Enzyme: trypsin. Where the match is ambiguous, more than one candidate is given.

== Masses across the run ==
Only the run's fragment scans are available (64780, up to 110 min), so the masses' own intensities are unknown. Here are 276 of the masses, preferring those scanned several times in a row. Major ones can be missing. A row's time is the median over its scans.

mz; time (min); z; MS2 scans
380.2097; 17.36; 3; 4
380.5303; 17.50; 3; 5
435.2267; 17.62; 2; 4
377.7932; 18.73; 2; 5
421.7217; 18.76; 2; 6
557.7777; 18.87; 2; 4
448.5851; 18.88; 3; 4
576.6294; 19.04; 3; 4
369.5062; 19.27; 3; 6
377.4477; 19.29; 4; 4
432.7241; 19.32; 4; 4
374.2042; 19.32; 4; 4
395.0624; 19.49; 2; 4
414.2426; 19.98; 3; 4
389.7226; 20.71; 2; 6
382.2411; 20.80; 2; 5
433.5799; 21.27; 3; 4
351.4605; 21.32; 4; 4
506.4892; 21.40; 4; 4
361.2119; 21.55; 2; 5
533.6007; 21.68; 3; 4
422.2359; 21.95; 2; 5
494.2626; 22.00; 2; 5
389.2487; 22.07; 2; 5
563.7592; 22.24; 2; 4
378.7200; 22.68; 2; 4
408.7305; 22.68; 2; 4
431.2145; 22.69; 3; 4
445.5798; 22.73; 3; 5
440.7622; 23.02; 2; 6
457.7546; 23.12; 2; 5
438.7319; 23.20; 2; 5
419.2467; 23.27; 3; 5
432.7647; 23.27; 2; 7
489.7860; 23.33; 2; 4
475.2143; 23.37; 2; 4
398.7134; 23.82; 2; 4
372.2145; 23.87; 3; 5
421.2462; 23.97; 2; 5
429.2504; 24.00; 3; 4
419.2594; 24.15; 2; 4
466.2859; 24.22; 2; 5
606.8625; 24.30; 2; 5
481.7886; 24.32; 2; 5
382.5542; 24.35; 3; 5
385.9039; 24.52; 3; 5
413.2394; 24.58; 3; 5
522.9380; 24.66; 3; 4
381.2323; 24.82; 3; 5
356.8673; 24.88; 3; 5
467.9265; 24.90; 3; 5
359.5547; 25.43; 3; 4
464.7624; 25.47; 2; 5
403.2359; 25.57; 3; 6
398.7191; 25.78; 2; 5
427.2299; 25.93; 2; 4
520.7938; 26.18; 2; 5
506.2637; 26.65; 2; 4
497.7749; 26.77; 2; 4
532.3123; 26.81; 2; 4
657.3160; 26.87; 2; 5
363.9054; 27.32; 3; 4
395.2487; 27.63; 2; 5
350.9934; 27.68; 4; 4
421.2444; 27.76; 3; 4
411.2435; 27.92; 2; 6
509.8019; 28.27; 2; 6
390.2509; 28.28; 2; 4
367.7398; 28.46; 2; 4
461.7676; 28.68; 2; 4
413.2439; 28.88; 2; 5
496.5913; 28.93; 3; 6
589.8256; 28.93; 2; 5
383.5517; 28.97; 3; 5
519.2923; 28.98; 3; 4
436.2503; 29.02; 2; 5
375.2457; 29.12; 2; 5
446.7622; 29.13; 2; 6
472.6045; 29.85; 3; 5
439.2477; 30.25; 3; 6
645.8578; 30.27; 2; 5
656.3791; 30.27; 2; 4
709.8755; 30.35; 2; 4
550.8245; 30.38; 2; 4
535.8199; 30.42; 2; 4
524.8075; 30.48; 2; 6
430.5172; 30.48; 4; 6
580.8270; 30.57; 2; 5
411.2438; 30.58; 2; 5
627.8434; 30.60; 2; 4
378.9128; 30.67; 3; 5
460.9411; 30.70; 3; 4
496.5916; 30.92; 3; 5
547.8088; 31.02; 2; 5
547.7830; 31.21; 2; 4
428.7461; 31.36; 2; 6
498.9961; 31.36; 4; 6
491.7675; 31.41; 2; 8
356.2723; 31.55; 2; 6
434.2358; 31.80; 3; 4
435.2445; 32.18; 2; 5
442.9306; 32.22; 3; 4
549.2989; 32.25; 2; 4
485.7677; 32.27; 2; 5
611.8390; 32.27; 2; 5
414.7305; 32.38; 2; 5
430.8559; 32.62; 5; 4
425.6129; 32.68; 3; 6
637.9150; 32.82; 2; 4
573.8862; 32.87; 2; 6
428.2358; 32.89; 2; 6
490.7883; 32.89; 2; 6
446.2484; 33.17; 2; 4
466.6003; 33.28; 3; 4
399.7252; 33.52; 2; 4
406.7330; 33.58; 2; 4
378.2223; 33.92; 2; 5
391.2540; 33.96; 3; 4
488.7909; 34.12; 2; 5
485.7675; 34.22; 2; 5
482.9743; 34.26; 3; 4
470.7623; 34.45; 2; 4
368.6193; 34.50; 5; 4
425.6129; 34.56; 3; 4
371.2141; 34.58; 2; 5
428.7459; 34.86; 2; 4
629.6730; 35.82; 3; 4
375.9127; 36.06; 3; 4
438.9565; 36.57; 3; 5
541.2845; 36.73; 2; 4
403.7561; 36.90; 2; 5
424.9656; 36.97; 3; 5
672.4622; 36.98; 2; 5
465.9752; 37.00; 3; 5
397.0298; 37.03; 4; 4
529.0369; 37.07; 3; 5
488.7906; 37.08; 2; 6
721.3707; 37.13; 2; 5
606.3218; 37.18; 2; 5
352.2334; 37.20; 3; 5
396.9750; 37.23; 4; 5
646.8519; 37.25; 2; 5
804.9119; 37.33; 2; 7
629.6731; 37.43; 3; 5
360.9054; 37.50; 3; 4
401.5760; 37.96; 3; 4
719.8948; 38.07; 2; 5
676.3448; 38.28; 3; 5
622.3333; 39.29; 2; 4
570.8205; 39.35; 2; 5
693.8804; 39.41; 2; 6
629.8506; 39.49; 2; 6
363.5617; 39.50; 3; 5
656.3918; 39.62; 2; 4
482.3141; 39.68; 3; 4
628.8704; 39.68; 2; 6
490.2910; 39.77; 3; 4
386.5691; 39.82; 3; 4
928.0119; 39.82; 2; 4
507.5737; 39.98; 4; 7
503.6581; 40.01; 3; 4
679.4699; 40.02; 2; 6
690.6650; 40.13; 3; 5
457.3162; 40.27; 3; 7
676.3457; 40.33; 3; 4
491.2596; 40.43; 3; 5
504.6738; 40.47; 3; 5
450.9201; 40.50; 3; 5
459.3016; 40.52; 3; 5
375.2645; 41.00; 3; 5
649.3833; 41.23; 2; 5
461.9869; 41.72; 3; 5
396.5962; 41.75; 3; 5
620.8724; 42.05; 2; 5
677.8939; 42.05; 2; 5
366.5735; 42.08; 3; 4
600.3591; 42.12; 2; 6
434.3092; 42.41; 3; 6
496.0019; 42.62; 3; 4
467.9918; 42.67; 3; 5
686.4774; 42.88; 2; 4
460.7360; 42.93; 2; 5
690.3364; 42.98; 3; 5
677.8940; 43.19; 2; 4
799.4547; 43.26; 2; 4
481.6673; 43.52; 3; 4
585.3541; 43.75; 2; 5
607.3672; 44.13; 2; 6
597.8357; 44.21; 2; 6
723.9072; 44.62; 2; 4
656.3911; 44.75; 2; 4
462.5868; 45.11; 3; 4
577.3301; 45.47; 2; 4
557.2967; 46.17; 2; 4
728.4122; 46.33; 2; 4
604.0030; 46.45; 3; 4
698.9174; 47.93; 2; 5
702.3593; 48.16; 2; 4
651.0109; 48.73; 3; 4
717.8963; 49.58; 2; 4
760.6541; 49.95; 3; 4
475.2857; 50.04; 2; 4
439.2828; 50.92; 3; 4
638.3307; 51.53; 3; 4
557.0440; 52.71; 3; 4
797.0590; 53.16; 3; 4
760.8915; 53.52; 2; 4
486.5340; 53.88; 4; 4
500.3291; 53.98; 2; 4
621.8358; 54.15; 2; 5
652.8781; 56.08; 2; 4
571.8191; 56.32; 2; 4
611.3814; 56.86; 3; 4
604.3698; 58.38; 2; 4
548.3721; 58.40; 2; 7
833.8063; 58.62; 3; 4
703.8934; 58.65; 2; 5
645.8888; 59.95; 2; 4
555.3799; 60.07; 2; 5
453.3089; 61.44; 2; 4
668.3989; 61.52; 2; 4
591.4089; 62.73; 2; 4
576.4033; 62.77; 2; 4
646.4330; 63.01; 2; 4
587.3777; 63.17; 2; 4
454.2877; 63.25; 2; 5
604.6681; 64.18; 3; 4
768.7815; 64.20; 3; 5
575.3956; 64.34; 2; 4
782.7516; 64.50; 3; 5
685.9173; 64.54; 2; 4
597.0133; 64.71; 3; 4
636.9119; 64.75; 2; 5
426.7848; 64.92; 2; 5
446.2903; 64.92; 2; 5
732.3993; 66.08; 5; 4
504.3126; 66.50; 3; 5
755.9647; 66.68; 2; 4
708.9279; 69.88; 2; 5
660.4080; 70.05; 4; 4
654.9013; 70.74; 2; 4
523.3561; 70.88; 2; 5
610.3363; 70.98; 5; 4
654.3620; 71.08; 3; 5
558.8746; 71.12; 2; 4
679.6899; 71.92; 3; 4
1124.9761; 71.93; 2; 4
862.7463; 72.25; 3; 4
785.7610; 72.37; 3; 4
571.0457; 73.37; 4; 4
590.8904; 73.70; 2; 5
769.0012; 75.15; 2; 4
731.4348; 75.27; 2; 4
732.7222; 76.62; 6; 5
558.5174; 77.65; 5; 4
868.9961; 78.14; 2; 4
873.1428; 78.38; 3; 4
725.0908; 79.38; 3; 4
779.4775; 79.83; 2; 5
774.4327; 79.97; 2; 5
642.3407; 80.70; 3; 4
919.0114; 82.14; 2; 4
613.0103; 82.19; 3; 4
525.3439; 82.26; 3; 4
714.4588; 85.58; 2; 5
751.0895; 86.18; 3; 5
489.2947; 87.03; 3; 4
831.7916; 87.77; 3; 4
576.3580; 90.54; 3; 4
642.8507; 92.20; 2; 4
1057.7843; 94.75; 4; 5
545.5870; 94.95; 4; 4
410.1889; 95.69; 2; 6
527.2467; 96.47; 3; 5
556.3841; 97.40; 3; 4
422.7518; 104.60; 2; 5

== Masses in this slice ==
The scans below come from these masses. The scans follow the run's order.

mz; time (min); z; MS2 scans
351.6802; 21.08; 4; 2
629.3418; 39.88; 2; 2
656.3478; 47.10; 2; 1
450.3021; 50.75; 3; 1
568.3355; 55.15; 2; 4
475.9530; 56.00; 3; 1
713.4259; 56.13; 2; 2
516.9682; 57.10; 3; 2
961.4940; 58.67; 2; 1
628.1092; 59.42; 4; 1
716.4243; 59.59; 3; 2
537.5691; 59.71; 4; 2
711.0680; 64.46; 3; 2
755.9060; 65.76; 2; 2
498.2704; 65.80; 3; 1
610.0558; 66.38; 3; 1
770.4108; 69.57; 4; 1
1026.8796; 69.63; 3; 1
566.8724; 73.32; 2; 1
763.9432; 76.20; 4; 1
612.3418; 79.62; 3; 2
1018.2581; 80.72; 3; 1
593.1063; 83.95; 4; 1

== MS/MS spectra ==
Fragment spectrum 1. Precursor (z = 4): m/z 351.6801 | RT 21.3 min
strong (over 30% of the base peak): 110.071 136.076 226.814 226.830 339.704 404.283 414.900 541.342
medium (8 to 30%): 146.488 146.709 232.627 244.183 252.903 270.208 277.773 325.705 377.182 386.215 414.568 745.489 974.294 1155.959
Putative IDs:
1. (+304.21)-VHHAYDSDR - 95%
Peaks accounted for: imm(H) at 110.07 | imm(Y) at 136.08 | b(3)^2+ at 339.70 | y(3) at 377.18 | b(1) at 404.28 | b(2) at 541.34

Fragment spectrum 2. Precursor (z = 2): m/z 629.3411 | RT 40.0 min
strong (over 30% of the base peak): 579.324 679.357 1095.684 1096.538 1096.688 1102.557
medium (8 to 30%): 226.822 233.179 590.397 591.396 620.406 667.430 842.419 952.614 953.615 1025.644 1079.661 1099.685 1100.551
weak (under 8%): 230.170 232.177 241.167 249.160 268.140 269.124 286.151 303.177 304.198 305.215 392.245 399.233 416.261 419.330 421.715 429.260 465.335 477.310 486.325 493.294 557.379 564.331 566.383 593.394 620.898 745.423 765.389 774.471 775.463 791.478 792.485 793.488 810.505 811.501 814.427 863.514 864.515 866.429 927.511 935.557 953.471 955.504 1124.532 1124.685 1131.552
Putative IDs:
1. (+304.21)-STADYIQR - 99%
Peaks accounted for: y(2)-NH3 at 286.15 | y(2) at 303.18 | cleaved tag at 305.22 | b(1) at 392.25 | y(3)-NH3 at 399.23 | y(3) at 416.26 | b(2) at 493.29 | b(3) at 564.33 | y(4) at 579.32 | b(4) at 679.36 | y(6) at 765.39 | a(5) at 814.43 | b(5) at 842.42 | y(7) at 866.43 | a(6) at 927.51 | b(6) at 955.50

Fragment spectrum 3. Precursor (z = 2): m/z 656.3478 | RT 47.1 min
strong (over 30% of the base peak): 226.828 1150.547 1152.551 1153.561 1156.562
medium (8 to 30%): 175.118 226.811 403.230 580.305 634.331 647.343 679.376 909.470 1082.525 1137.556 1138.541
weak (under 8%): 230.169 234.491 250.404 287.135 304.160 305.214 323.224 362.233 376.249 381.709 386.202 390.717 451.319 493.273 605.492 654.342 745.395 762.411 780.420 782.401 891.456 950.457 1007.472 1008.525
Putative IDs:
1. (+304.21)-GMSVTEVER - 99%
Peaks accounted for: y(1) at 175.12 | y(2)-NH3 at 287.14 | y(2) at 304.16 | cleaved tag at 305.21 | b(1) at 362.23 | y(3)-NH3 at 386.20 | y(3) at 403.23 | b(2) at 493.27 | b(3) at 580.31 | parent-H2O^2+ at 647.34 | b(4) at 679.38 | b(5)-H2O at 762.41 | b(5) at 780.42 | b(6)-H2O at 891.46 | b(6) at 909.47 | y(8) at 950.46 | b(7) at 1008.53

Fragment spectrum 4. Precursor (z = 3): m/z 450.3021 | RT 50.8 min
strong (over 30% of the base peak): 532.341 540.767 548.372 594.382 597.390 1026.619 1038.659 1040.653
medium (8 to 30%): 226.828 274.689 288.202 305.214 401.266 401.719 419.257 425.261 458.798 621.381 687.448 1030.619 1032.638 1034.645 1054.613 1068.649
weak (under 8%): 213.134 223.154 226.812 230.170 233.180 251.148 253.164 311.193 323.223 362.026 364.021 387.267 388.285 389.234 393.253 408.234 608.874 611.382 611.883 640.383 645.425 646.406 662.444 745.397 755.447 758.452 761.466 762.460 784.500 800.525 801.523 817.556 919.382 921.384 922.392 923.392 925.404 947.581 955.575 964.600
Putative IDs: unknown

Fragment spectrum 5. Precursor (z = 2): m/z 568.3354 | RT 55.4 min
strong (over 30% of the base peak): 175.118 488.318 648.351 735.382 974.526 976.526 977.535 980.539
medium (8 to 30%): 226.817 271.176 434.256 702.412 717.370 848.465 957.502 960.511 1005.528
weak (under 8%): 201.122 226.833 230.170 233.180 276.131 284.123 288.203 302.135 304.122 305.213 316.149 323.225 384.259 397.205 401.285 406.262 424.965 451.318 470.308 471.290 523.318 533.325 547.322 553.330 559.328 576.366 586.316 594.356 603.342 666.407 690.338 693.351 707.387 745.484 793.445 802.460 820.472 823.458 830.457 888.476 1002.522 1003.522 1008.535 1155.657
Putative IDs:
1. (+304.21)-EVDSIIR - 99%
Peaks accounted for: y(1) at 175.12 | int. SI at 201.12 | y(2)-NH3 at 271.18 | int. VDS-H2O at 284.12 | y(2) at 288.20 | int. VDS at 302.14 | cleaved tag at 305.21 | int. DSI at 316.15 | y(3)-NH3 at 384.26 | y(3) at 401.29 | a(1) at 406.26 | b(1) at 434.26 | y(4)-H2O at 470.31 | y(4)-NH3 at 471.29 | y(4) at 488.32 | b(2) at 533.33 | parent-H2O^2+ at 559.33 | y(5)-NH3 at 586.32 | y(5) at 603.34 | b(3) at 648.35 | y(6) at 702.41 | a(4) at 707.39 | b(4)-H2O at 717.37 | b(4) at 735.38 | a(5) at 820.47 | b(5)-H2O at 830.46 | b(5) at 848.47

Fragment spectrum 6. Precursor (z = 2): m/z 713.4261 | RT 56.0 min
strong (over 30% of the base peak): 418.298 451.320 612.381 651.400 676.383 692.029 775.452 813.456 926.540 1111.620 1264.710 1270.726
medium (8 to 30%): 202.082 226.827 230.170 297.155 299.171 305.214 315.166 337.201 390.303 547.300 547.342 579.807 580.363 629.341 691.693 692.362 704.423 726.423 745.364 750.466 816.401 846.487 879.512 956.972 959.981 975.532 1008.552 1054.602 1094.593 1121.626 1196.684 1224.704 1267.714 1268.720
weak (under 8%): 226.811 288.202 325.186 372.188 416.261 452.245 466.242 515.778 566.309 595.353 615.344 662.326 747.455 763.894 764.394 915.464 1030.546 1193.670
Putative IDs:
1. (+304.21)-IEEVAEK(+304.21) - 99%
Peaks accounted for: cleaved tag at 305.21 | a(1) at 390.30 | b(1) at 418.30 | y(1) at 451.32 | b(2) at 547.34 | y(2) at 580.36 | y(3) at 651.40 | b(3) at 676.38 | parent-H2O^2+ at 704.42 | a(4) at 747.46 | y(4) at 750.47 | b(4) at 775.45 | b(5) at 846.49 | y(5) at 879.51 | b(6) at 975.53 | y(6) at 1008.55

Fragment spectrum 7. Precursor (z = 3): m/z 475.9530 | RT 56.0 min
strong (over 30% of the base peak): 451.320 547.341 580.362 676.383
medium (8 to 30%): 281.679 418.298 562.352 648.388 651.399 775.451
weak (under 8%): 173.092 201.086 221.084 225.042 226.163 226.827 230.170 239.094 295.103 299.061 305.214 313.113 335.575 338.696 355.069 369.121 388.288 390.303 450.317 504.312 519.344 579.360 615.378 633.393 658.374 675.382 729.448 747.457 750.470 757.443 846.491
The same neutral mass as scan 6, at another charge and at about the same time. The peaks in common include that scan's b(2), b(3), b(4), b(5), y(1), y(2), y(3) and y(4).
Putative IDs:
1. (+304.21)-IEEVAEK(+304.21) - 99%
Peaks accounted for: int. AE-CO at 173.09 | int. AE at 201.09 | y(1)^2+ at 226.16 | y(2)-H2O^2+ at 281.68 | cleaved tag at 305.21 | a(1) at 390.30 | b(1) at 418.30 | y(1) at 451.32 | a(2) at 519.34 | b(2) at 547.34 | y(2)-H2O at 562.35 | y(2) at 580.36 | y(3)-H2O at 633.39 | a(3) at 648.39 | y(3) at 651.40 | b(3)-H2O at 658.37 | b(3) at 676.38 | a(4) at 747.46 | y(4) at 750.47 | b(4)-H2O at 757.44 | b(4) at 775.45 | b(5) at 846.49

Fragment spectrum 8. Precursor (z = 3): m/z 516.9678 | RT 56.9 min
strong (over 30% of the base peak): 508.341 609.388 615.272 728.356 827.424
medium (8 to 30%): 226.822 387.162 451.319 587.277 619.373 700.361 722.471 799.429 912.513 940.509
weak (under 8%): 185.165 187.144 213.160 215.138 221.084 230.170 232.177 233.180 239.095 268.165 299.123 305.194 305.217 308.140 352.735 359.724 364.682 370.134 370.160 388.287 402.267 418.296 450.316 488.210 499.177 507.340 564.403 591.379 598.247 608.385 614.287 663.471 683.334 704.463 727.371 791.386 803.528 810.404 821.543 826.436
Putative IDs:
1. RDDEVIVLTGK(+304.21) - 99%
Peaks accounted for: int. VI-CO at 185.17 | int. LT-CO at 187.14 | int. VI at 213.16 | int. LT at 215.14 | y(3)^2+ at 305.19 | b(5)^2+ at 308.14 | y(4)-H2O^2+ at 352.74 | b(6)^2+ at 364.68 | b(3)-NH3 at 370.13 | b(3) at 387.16 | y(5)-H2O^2+ at 402.27 | y(1) at 451.32 | b(4)-NH3 at 499.18 | y(2) at 508.34 | a(5) at 587.28 | y(3)-H2O at 591.38 | b(5)-NH3 at 598.25 | y(3) at 609.39 | b(5) at 615.27 | a(6) at 700.36 | y(4)-H2O at 704.46 | y(4) at 722.47 | b(6) at 728.36 | a(7) at 799.43 | y(5)-H2O at 803.53 | b(7)-NH3 at 810.40 | y(5) at 821.54 | b(7) at 827.42 | a(8) at 912.51 | b(8) at 940.51

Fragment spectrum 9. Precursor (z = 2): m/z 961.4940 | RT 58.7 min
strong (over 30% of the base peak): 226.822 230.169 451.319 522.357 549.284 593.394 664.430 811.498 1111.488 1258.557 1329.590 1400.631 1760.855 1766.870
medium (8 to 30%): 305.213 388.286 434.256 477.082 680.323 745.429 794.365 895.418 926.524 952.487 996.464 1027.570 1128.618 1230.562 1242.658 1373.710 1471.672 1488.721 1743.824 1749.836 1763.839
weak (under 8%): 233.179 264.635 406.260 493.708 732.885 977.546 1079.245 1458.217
Putative IDs:
1. (+304.21)-EDMNTTDFAAAK(+304.21) - 99%
Peaks accounted for: cleaved tag at 305.21 | a(1) at 406.26 | b(1) at 434.26 | y(1) at 451.32 | y(2) at 522.36 | b(2) at 549.28 | y(3) at 593.39 | y(4) at 664.43 | b(3) at 680.32 | b(4) at 794.37 | y(5) at 811.50 | b(5) at 895.42 | y(6) at 926.52 | parent-H2O^2+ at 952.49 | b(6) at 996.46 | y(7) at 1027.57 | b(7) at 1111.49 | y(8) at 1128.62 | a(8) at 1230.56 | y(9) at 1242.66 | b(8) at 1258.56 | b(9) at 1329.59 | y(10) at 1373.71 | b(10) at 1400.63 | b(11) at 1471.67 | y(11) at 1488.72

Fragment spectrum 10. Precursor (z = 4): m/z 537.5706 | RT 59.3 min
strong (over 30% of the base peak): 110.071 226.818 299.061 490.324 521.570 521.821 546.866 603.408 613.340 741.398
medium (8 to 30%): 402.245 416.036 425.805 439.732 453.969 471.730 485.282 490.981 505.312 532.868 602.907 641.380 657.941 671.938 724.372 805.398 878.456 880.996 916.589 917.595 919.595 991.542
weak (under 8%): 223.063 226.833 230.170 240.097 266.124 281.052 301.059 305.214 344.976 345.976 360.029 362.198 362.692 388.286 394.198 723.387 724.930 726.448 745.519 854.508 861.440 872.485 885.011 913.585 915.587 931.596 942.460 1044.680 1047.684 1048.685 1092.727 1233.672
Putative IDs:
1. (+304.21)-LK(+304.21)EIIHQQM(+15.99)GGLR - 99%
Peaks accounted for: imm(H) at 110.07 | int. HQ at 266.12 | cleaved tag at 305.21 | y(4) at 402.25 | b(2)^2+ at 425.81 | y(8)-CH4SO^2+ at 439.73 | y(8)^2+ at 471.73 | y(5)-CH4SO at 485.28 | b(3)^2+ at 490.32 | b(7)^3+ at 490.98 | parent-CH4SO^4+ at 521.57 | parent-CH4SO^4+ iso1 at 521.82 | b(4)^2+ at 546.87 | b(5)^2+ at 603.41 | y(6)-CH4SO at 613.34 | b(6)^2+ at 671.94 | y(7)-CH4SO at 741.40 | y(7) at 805.40 | y(8)-CH4SO at 878.46 | y(8) at 942.46 | y(9)-CH4SO at 991.54 | b(4) at 1092.73 | y(11)-CH4SO at 1233.67

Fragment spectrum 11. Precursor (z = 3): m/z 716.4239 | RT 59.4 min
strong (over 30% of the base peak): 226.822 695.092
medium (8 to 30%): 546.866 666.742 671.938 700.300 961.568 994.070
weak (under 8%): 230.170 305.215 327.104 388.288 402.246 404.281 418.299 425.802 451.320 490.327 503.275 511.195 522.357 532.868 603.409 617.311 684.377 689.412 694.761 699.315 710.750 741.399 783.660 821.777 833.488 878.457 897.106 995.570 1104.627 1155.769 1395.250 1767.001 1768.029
The same neutral mass as scan 10, at another charge and at about the same time. Recurring here: scan 10's b(2)^2+, b(3)^2+, b(4)^2+, b(5)^2+, b(6)^2+ and y(4).
Putative IDs:
1. (+304.21)-LK(+304.21)EIIHQQM(+15.99)GGLR - 90%
Peaks accounted for: cleaved tag at 305.22 | y(4) at 402.25 | b(1) at 418.30 | b(2)^2+ at 425.80 | b(3)^2+ at 490.33 | b(4)^2+ at 546.87 | b(5)^2+ at 603.41 | b(6)^2+ at 671.94 | parent-CH4SO^3+ at 695.09 | parent-NH3^3+ at 710.75 | y(7)-CH4SO at 741.40 | y(8)-CH4SO at 878.46 | y(10)-CH4SO at 1104.63

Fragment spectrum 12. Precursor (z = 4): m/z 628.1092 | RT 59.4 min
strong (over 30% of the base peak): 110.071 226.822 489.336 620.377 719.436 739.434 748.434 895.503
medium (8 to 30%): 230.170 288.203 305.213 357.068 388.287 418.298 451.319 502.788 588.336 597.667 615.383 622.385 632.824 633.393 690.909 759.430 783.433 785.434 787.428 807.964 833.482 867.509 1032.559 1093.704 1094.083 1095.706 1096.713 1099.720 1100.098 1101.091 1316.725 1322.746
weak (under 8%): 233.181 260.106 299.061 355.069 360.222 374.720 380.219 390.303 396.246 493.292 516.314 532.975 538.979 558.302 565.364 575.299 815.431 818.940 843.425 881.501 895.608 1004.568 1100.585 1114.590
Putative IDs:
1. (+304.21)-LAMQFHPDK(+304.21)NPGNK(+304.21) - 99%
Peaks accounted for: imm(H) at 110.07 | int. MQ at 260.11 | cleaved tag at 305.21 | y(4)^2+ at 360.22 | a(1) at 390.30 | b(1) at 418.30 | y(1) at 451.32 | b(2) at 489.34 | y(8)^3+ at 493.29 | y(9)^3+ at 538.98 | y(2) at 565.36 | b(10)^3+ at 597.67 | b(3) at 620.38 | y(3) at 622.39 | y(6)^2+ at 633.39 | y(7)^2+ at 690.91 | y(4) at 719.44 | y(8)^2+ at 739.43 | b(4) at 748.43 | int. PDK(+304.21)N at 759.43 | y(9)^2+ at 807.96 | y(5) at 833.48 | a(5) at 867.51 | y(10)^2+ at 881.50 | b(5) at 895.50 | a(6) at 1004.57 | b(6) at 1032.56

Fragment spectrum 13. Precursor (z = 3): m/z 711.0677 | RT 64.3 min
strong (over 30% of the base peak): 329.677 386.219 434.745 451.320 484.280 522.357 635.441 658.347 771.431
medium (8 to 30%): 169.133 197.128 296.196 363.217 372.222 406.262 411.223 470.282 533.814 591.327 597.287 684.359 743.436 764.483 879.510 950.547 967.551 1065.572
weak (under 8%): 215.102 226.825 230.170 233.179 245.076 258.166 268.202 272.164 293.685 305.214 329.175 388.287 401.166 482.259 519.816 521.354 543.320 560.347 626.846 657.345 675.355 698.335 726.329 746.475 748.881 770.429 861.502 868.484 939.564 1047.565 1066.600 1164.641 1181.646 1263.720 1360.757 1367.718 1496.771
Putative IDs:
1. (+304.21)-THDIPVVDADEIAK(+304.21) - 99%
Peaks accounted for: int. PV-CO at 169.13 | int. PV at 197.13 | int. VD at 215.10 | int. DE at 245.08 | b(2)^2+ at 272.16 | int. PVV at 296.20 | cleaved tag at 305.21 | b(3)^2+ at 329.68 | b(4)^2+ at 386.22 | int. VDAD at 401.17 | b(1) at 406.26 | int. PVVD at 411.22 | b(5)^2+ at 434.75 | y(1) at 451.32 | int. PVVDA at 482.26 | b(6)^2+ at 484.28 | y(2) at 522.36 | b(7)^2+ at 533.81 | b(2) at 543.32 | b(8)^2+ at 591.33 | int. PVVDAD at 597.29 | b(9)^2+ at 626.85 | y(3) at 635.44 | b(3) at 658.35 | b(10)-H2O^2+ at 675.36 | b(10)^2+ at 684.36 | a(4) at 743.44 | y(4)-H2O at 746.48 | b(11)^2+ at 748.88 | y(4) at 764.48 | b(4) at 771.43 | y(5)-H2O at 861.50 | b(5) at 868.48 | y(5) at 879.51 | a(6) at 939.56 | y(6) at 950.55 | b(6) at 967.55 | y(7)-H2O at 1047.57 | y(7) at 1065.57 | y(8) at 1164.64 | b(8) at 1181.65 | y(9) at 1263.72 | y(10) at 1360.76 | b(10) at 1367.72

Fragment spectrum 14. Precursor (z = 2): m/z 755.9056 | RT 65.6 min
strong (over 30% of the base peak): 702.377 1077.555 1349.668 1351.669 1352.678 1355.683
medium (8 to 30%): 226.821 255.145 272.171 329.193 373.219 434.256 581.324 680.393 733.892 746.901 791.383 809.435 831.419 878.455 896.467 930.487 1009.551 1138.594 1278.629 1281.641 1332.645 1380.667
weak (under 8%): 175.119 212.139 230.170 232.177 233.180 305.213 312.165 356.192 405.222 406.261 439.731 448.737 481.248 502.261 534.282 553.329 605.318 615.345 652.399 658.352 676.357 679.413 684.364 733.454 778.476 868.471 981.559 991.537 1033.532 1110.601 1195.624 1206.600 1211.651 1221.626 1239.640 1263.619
Putative IDs:
1. (+304.21)-EFVESLETPR - 99%
Peaks accounted for: y(1) at 175.12 | y(2)-NH3 at 255.15 | y(2) at 272.17 | cleaved tag at 305.21 | y(3)-NH3 at 356.19 | y(3) at 373.22 | a(1) at 406.26 | b(1) at 434.26 | y(4) at 502.26 | a(2) at 553.33 | b(2) at 581.32 | y(5) at 615.35 | a(3) at 652.40 | b(3) at 680.39 | y(6)-H2O at 684.36 | y(6) at 702.38 | parent-H2O^2+ at 746.90 | b(4) at 809.44 | y(7) at 831.42 | a(5) at 868.47 | b(5)-H2O at 878.46 | b(5) at 896.47 | y(8) at 930.49 | a(6) at 981.56 | b(6)-H2O at 991.54 | b(6) at 1009.55 | y(9) at 1077.56 | a(7) at 1110.60 | b(7) at 1138.59 | a(8) at 1211.65 | b(8)-H2O at 1221.63 | b(8) at 1239.64

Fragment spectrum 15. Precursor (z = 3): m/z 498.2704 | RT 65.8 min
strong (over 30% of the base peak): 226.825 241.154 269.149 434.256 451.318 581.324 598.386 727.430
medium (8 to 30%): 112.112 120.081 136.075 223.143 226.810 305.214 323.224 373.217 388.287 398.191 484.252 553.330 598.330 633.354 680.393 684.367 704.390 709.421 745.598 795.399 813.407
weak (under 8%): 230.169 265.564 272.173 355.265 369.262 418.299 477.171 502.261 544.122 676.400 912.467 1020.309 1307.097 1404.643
Compared with scan 14, the neutral mass is about 18.01 Da lighter. The peaks in common include that scan's b(1), b(2), b(3), y(2), y(3) and y(4). Moved by the same mass: scan 14's y(6) to 684.37, y(7) to 813.41.
Putative IDs:
1. (+304.21)-EFVES(-18.01)LETPR - 80%
Peaks accounted for: imm(F) at 120.08 | y(2) at 272.17 | cleaved tag at 305.21 | y(3) at 373.22 | b(1) at 434.26 | y(4)-H2O at 484.25 | y(4) at 502.26 | a(2) at 553.33 | b(2) at 581.32 | b(3) at 680.39 | y(6) at 684.37 | y(7)-H2O at 795.40 | y(7) at 813.41

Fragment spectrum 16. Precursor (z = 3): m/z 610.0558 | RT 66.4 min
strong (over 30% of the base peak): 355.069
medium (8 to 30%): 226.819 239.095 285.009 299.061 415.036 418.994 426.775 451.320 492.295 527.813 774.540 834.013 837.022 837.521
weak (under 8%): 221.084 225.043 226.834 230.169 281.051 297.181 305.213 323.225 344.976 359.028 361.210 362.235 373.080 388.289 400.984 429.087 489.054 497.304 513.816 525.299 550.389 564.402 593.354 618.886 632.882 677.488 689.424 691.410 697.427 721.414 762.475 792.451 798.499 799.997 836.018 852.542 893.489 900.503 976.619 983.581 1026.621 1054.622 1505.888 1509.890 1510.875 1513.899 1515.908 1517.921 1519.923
Putative IDs:
1. (+304.21)-K(+304.21)DMAPLLK(+304.21) - 99%
Peaks accounted for: cleaved tag at 305.21 | b(2)^2+ at 426.78 | y(1) at 451.32 | b(3)^2+ at 492.30 | b(4)^2+ at 527.81 | y(2) at 564.40 | b(6)^2+ at 632.88 | y(3) at 677.49 | b(7)^2+ at 689.42 | y(4) at 774.54 | b(2) at 852.54 | y(6) at 976.62 | b(3) at 983.58 | a(4) at 1026.62 | b(4) at 1054.62

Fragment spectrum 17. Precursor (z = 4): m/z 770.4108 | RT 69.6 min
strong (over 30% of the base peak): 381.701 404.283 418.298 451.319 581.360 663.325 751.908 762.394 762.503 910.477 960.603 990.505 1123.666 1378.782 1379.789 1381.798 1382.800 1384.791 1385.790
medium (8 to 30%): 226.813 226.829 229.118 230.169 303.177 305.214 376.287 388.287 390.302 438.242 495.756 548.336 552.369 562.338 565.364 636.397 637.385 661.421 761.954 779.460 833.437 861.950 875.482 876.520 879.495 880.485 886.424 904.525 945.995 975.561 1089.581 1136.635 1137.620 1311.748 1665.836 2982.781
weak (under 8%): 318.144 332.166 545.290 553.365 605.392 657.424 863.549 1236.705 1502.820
Putative IDs:
1. (+304.21)-ENDVIDVVAPGYPSK(+304.21)PEEVEGAR - 99%
Peaks accounted for: y(3) at 303.18 | cleaved tag at 305.21 | int. PGY at 318.14 | b(3) at 663.33 | y(11)^2+ at 751.91 | b(4) at 762.39 | y(12)^2+ at 833.44 | y(13)^2+ at 861.95 | b(5) at 875.48 | y(8) at 886.42 | y(14)^2+ at 910.48 | y(15)^2+ at 946.00 | b(6) at 990.51 | b(7) at 1089.58 | b(16)-H2O^2+ at 1136.64 | y(11) at 1502.82
Probable co-eluting peptide: (+304.21)-VGSLGWANK(+304.21), 2+, precursor 770.46. Ions: y(1) at 451.32 | b(3) at 548.34 | y(2) at 565.36 | y(3) at 636.40 | b(4) at 661.42 | y(5) at 879.50 | b(6) at 904.53 | b(7) at 975.56

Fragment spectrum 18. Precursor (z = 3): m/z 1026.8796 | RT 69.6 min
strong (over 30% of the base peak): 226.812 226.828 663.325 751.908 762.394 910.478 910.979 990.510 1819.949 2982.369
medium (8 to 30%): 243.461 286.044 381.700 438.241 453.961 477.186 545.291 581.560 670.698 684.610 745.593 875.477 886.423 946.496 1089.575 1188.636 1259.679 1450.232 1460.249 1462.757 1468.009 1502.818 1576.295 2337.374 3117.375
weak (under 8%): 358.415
The same neutral mass as scan 17, at another charge and at about the same time. The peaks in common include that scan's b(4), b(5), b(6), b(7), y(8), y(11), y(11)^2+ and y(14)^2+.
Putative IDs:
1. (+304.21)-ENDVIDVVAPGYPSK(+304.21)PEEVEGAR - 90%
Peaks accounted for: b(3) at 663.33 | y(11)^2+ at 751.91 | b(4) at 762.39 | b(5) at 875.48 | y(8) at 886.42 | y(14)^2+ at 910.48 | y(14)^2+ iso1 at 910.98 | b(6) at 990.51 | b(7) at 1089.58 | b(8) at 1188.64 | b(9) at 1259.68 | y(11) at 1502.82 | y(14) at 1819.95

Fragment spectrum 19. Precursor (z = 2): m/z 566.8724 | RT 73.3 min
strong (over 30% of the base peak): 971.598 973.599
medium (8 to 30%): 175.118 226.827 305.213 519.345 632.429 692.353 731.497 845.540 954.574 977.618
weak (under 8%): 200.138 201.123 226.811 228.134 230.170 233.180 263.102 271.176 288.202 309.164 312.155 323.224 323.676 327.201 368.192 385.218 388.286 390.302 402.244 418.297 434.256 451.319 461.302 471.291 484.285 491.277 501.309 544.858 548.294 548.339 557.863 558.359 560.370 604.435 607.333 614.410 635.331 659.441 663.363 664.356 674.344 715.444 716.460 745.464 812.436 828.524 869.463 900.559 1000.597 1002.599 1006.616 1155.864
Putative IDs:
1. (+304.21)-LTLVNLR - 99%
Peaks accounted for: y(1) at 175.12 | y(2)-NH3 at 271.18 | y(2) at 288.20 | cleaved tag at 305.21 | int. LVN at 327.20 | y(3)-NH3 at 385.22 | a(1) at 390.30 | y(3) at 402.24 | b(1) at 418.30 | y(4)-NH3 at 484.29 | y(4) at 501.31 | b(2) at 519.35 | parent-H2O^2+ at 557.86 | parent-NH3^2+ at 558.36 | a(3) at 604.44 | b(3) at 632.43 | y(6) at 715.44 | b(4) at 731.50 | b(5) at 845.54

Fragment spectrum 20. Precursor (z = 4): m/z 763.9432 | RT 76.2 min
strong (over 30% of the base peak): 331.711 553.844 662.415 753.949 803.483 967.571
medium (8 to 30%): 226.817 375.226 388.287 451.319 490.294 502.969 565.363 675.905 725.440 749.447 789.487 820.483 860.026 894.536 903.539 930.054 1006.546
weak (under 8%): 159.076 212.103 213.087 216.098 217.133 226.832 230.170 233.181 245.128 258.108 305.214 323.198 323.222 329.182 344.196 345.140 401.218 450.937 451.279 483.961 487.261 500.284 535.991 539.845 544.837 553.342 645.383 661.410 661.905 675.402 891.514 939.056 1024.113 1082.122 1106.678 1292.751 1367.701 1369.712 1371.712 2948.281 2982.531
Putative IDs:
1. (+304.21)-GQPSK(+304.21)PFVGVLSAGIN(+0.98)AASPNK(+304.21) - 99%
Peaks accounted for: int. SA at 159.08 | int. PN at 212.10 | int. SAG at 216.10 | int. PF-CO at 217.13 | int. PF at 245.13 | int. N(+0.98)AA at 258.11 | cleaved tag at 305.21 | y(3)-NH3^2+ at 323.20 | int. LSAG at 329.18 | y(3)^2+ at 331.71 | int. PFV at 344.20 | int. N(+0.98)AAS at 345.14 | y(4)^2+ at 375.23 | int. PFVG at 401.22 | y(1) at 451.32 | b(2) at 490.29 | int. PFVGV at 500.28 | b(5)-H2O^2+ at 544.84 | b(5)^2+ at 553.84 | y(2) at 565.36 | y(3)-NH3 at 645.38 | y(3) at 662.42 | b(7)^2+ at 675.91 | b(8)^2+ at 725.44 | y(4) at 749.45 | b(9)^2+ at 753.95 | b(10)^2+ at 803.48 | y(5) at 820.48 | b(11)^2+ at 860.03 | y(6) at 891.51 | b(12)-H2O^2+ at 894.54 | b(12)^2+ at 903.54 | b(13)-H2O^2+ at 930.05 | b(13)^2+ at 939.06 | b(14)^2+ at 967.57 | y(7) at 1006.55 | b(15)^2+ at 1024.11 | b(5) at 1106.68

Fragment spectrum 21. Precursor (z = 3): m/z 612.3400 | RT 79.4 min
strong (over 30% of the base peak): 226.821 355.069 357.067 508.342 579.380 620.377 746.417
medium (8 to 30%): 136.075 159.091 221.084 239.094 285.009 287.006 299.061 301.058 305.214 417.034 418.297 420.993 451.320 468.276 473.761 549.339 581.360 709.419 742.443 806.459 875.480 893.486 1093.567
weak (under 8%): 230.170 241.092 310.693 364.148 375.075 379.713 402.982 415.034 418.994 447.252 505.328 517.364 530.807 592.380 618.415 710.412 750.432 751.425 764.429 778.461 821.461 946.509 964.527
Putative IDs:
1. (+304.21)-IMAWSAEYAGK(+304.21) - 99%
Peaks accounted for: imm(Y) at 136.08 | imm(W) at 159.09 | cleaved tag at 305.21 | int. AEY at 364.15 | b(1) at 418.30 | y(1) at 451.32 | y(2) at 508.34 | b(2) at 549.34 | y(3) at 579.38 | a(3) at 592.38 | b(3) at 620.38 | y(4) at 742.44 | a(4) at 778.46 | b(4) at 806.46 | b(5)-H2O at 875.48 | b(5) at 893.49 | b(6)-H2O at 946.51 | b(6) at 964.53 | b(7) at 1093.57

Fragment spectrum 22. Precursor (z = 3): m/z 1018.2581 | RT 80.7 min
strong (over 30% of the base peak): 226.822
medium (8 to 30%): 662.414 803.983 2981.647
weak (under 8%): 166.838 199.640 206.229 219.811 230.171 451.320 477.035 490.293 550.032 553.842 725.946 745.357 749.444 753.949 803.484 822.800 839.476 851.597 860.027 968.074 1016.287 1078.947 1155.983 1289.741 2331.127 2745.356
Same neutral mass as scan 20, in a different charge state, but 5 min later. Shared peaks include that scan's b(2), b(5)^2+, b(9)^2+, b(10)^2+, b(11)^2+, y(1), y(3) and y(4).
Putative IDs:
1. (+304.21)-GQPSK(+304.21)PFVGVLSAGIN(+0.98)AASPNK(+304.21) - 85%
Peaks accounted for: y(1) at 451.32 | b(2) at 490.29 | b(5)^2+ at 553.84 | y(3) at 662.41 | y(4) at 749.44 | b(9)^2+ at 753.95 | b(10)^2+ at 803.48 | b(10)^2+ iso1 at 803.98 | b(11)^2+ at 860.03

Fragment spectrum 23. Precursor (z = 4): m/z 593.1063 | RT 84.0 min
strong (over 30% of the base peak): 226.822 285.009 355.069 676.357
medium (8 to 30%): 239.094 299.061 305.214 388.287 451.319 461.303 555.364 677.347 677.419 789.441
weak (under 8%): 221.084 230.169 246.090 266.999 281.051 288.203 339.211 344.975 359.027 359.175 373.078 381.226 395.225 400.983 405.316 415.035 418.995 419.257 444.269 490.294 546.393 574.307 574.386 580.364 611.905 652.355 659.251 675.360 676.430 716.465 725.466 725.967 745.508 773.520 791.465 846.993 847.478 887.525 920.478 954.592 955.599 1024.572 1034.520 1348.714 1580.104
Putative IDs:
1. (+304.21)-NAADIMNLLK(+304.21)PEK(+304.21) - 99%
Peaks accounted for: cleaved tag at 305.21 | y(3)^2+ at 339.21 | int. IMN at 359.18 | b(1) at 419.26 | y(1) at 451.32 | b(2) at 490.29 | y(4)^2+ at 555.36 | y(2) at 580.36 | y(5)^2+ at 611.91 | b(4) at 676.36 | y(3) at 677.42 | y(7)-H2O^2+ at 716.47 | y(7)^2+ at 725.47 | y(7)^2+ iso1 at 725.97 | int. NLLK(+304.21) at 773.52 | b(5) at 789.44 | b(10)^2+ at 846.99 | b(6) at 920.48 | b(7) at 1034.52

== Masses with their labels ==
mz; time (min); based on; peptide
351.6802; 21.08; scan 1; (+304.21)-VHHAYDSDR
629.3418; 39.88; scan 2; (+304.21)-STADYIQR
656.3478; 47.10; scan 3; (+304.21)-GMSVTEVER
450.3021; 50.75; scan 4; no label
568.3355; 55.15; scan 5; (+304.21)-EVDSIIR
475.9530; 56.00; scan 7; (+304.21)-IEEVAEK(+304.21)
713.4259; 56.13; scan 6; (+304.21)-IEEVAEK(+304.21)
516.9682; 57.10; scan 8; RDDEVIVLTGK(+304.21)
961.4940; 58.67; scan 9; (+304.21)-EDMNTTDFAAAK(+304.21)
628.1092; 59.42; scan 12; (+304.21)-LAMQFHPDK(+304.21)NPGNK(+304.21)
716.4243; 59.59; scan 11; (+304.21)-LK(+304.21)EIIHQQM(+15.99)GGLR
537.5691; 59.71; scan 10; (+304.21)-LK(+304.21)EIIHQQM(+15.99)GGLR
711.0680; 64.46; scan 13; (+304.21)-THDIPVVDADEIAK(+304.21)
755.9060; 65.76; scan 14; (+304.21)-EFVESLETPR
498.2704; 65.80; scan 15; (+304.21)-EFVES(-18.01)LETPR (uncertain)
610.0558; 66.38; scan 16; (+304.21)-K(+304.21)DMAPLLK(+304.21)
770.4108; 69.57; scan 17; (+304.21)-ENDVIDVVAPGYPSK(+304.21)PEEVEGAR
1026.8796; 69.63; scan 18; (+304.21)-ENDVIDVVAPGYPSK(+304.21)PEEVEGAR
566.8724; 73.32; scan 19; (+304.21)-LTLVNLR
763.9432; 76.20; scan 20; (+304.21)-GQPSK(+304.21)PFVGVLSAGIN(+0.98)AASPNK(+304.21)
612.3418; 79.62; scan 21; (+304.21)-IMAWSAEYAGK(+304.21)
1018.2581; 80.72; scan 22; (+304.21)-GQPSK(+304.21)PFVGVLSAGIN(+0.98)AASPNK(+304.21)
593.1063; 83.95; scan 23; (+304.21)-NAADIMNLLK(+304.21)PEK(+304.21)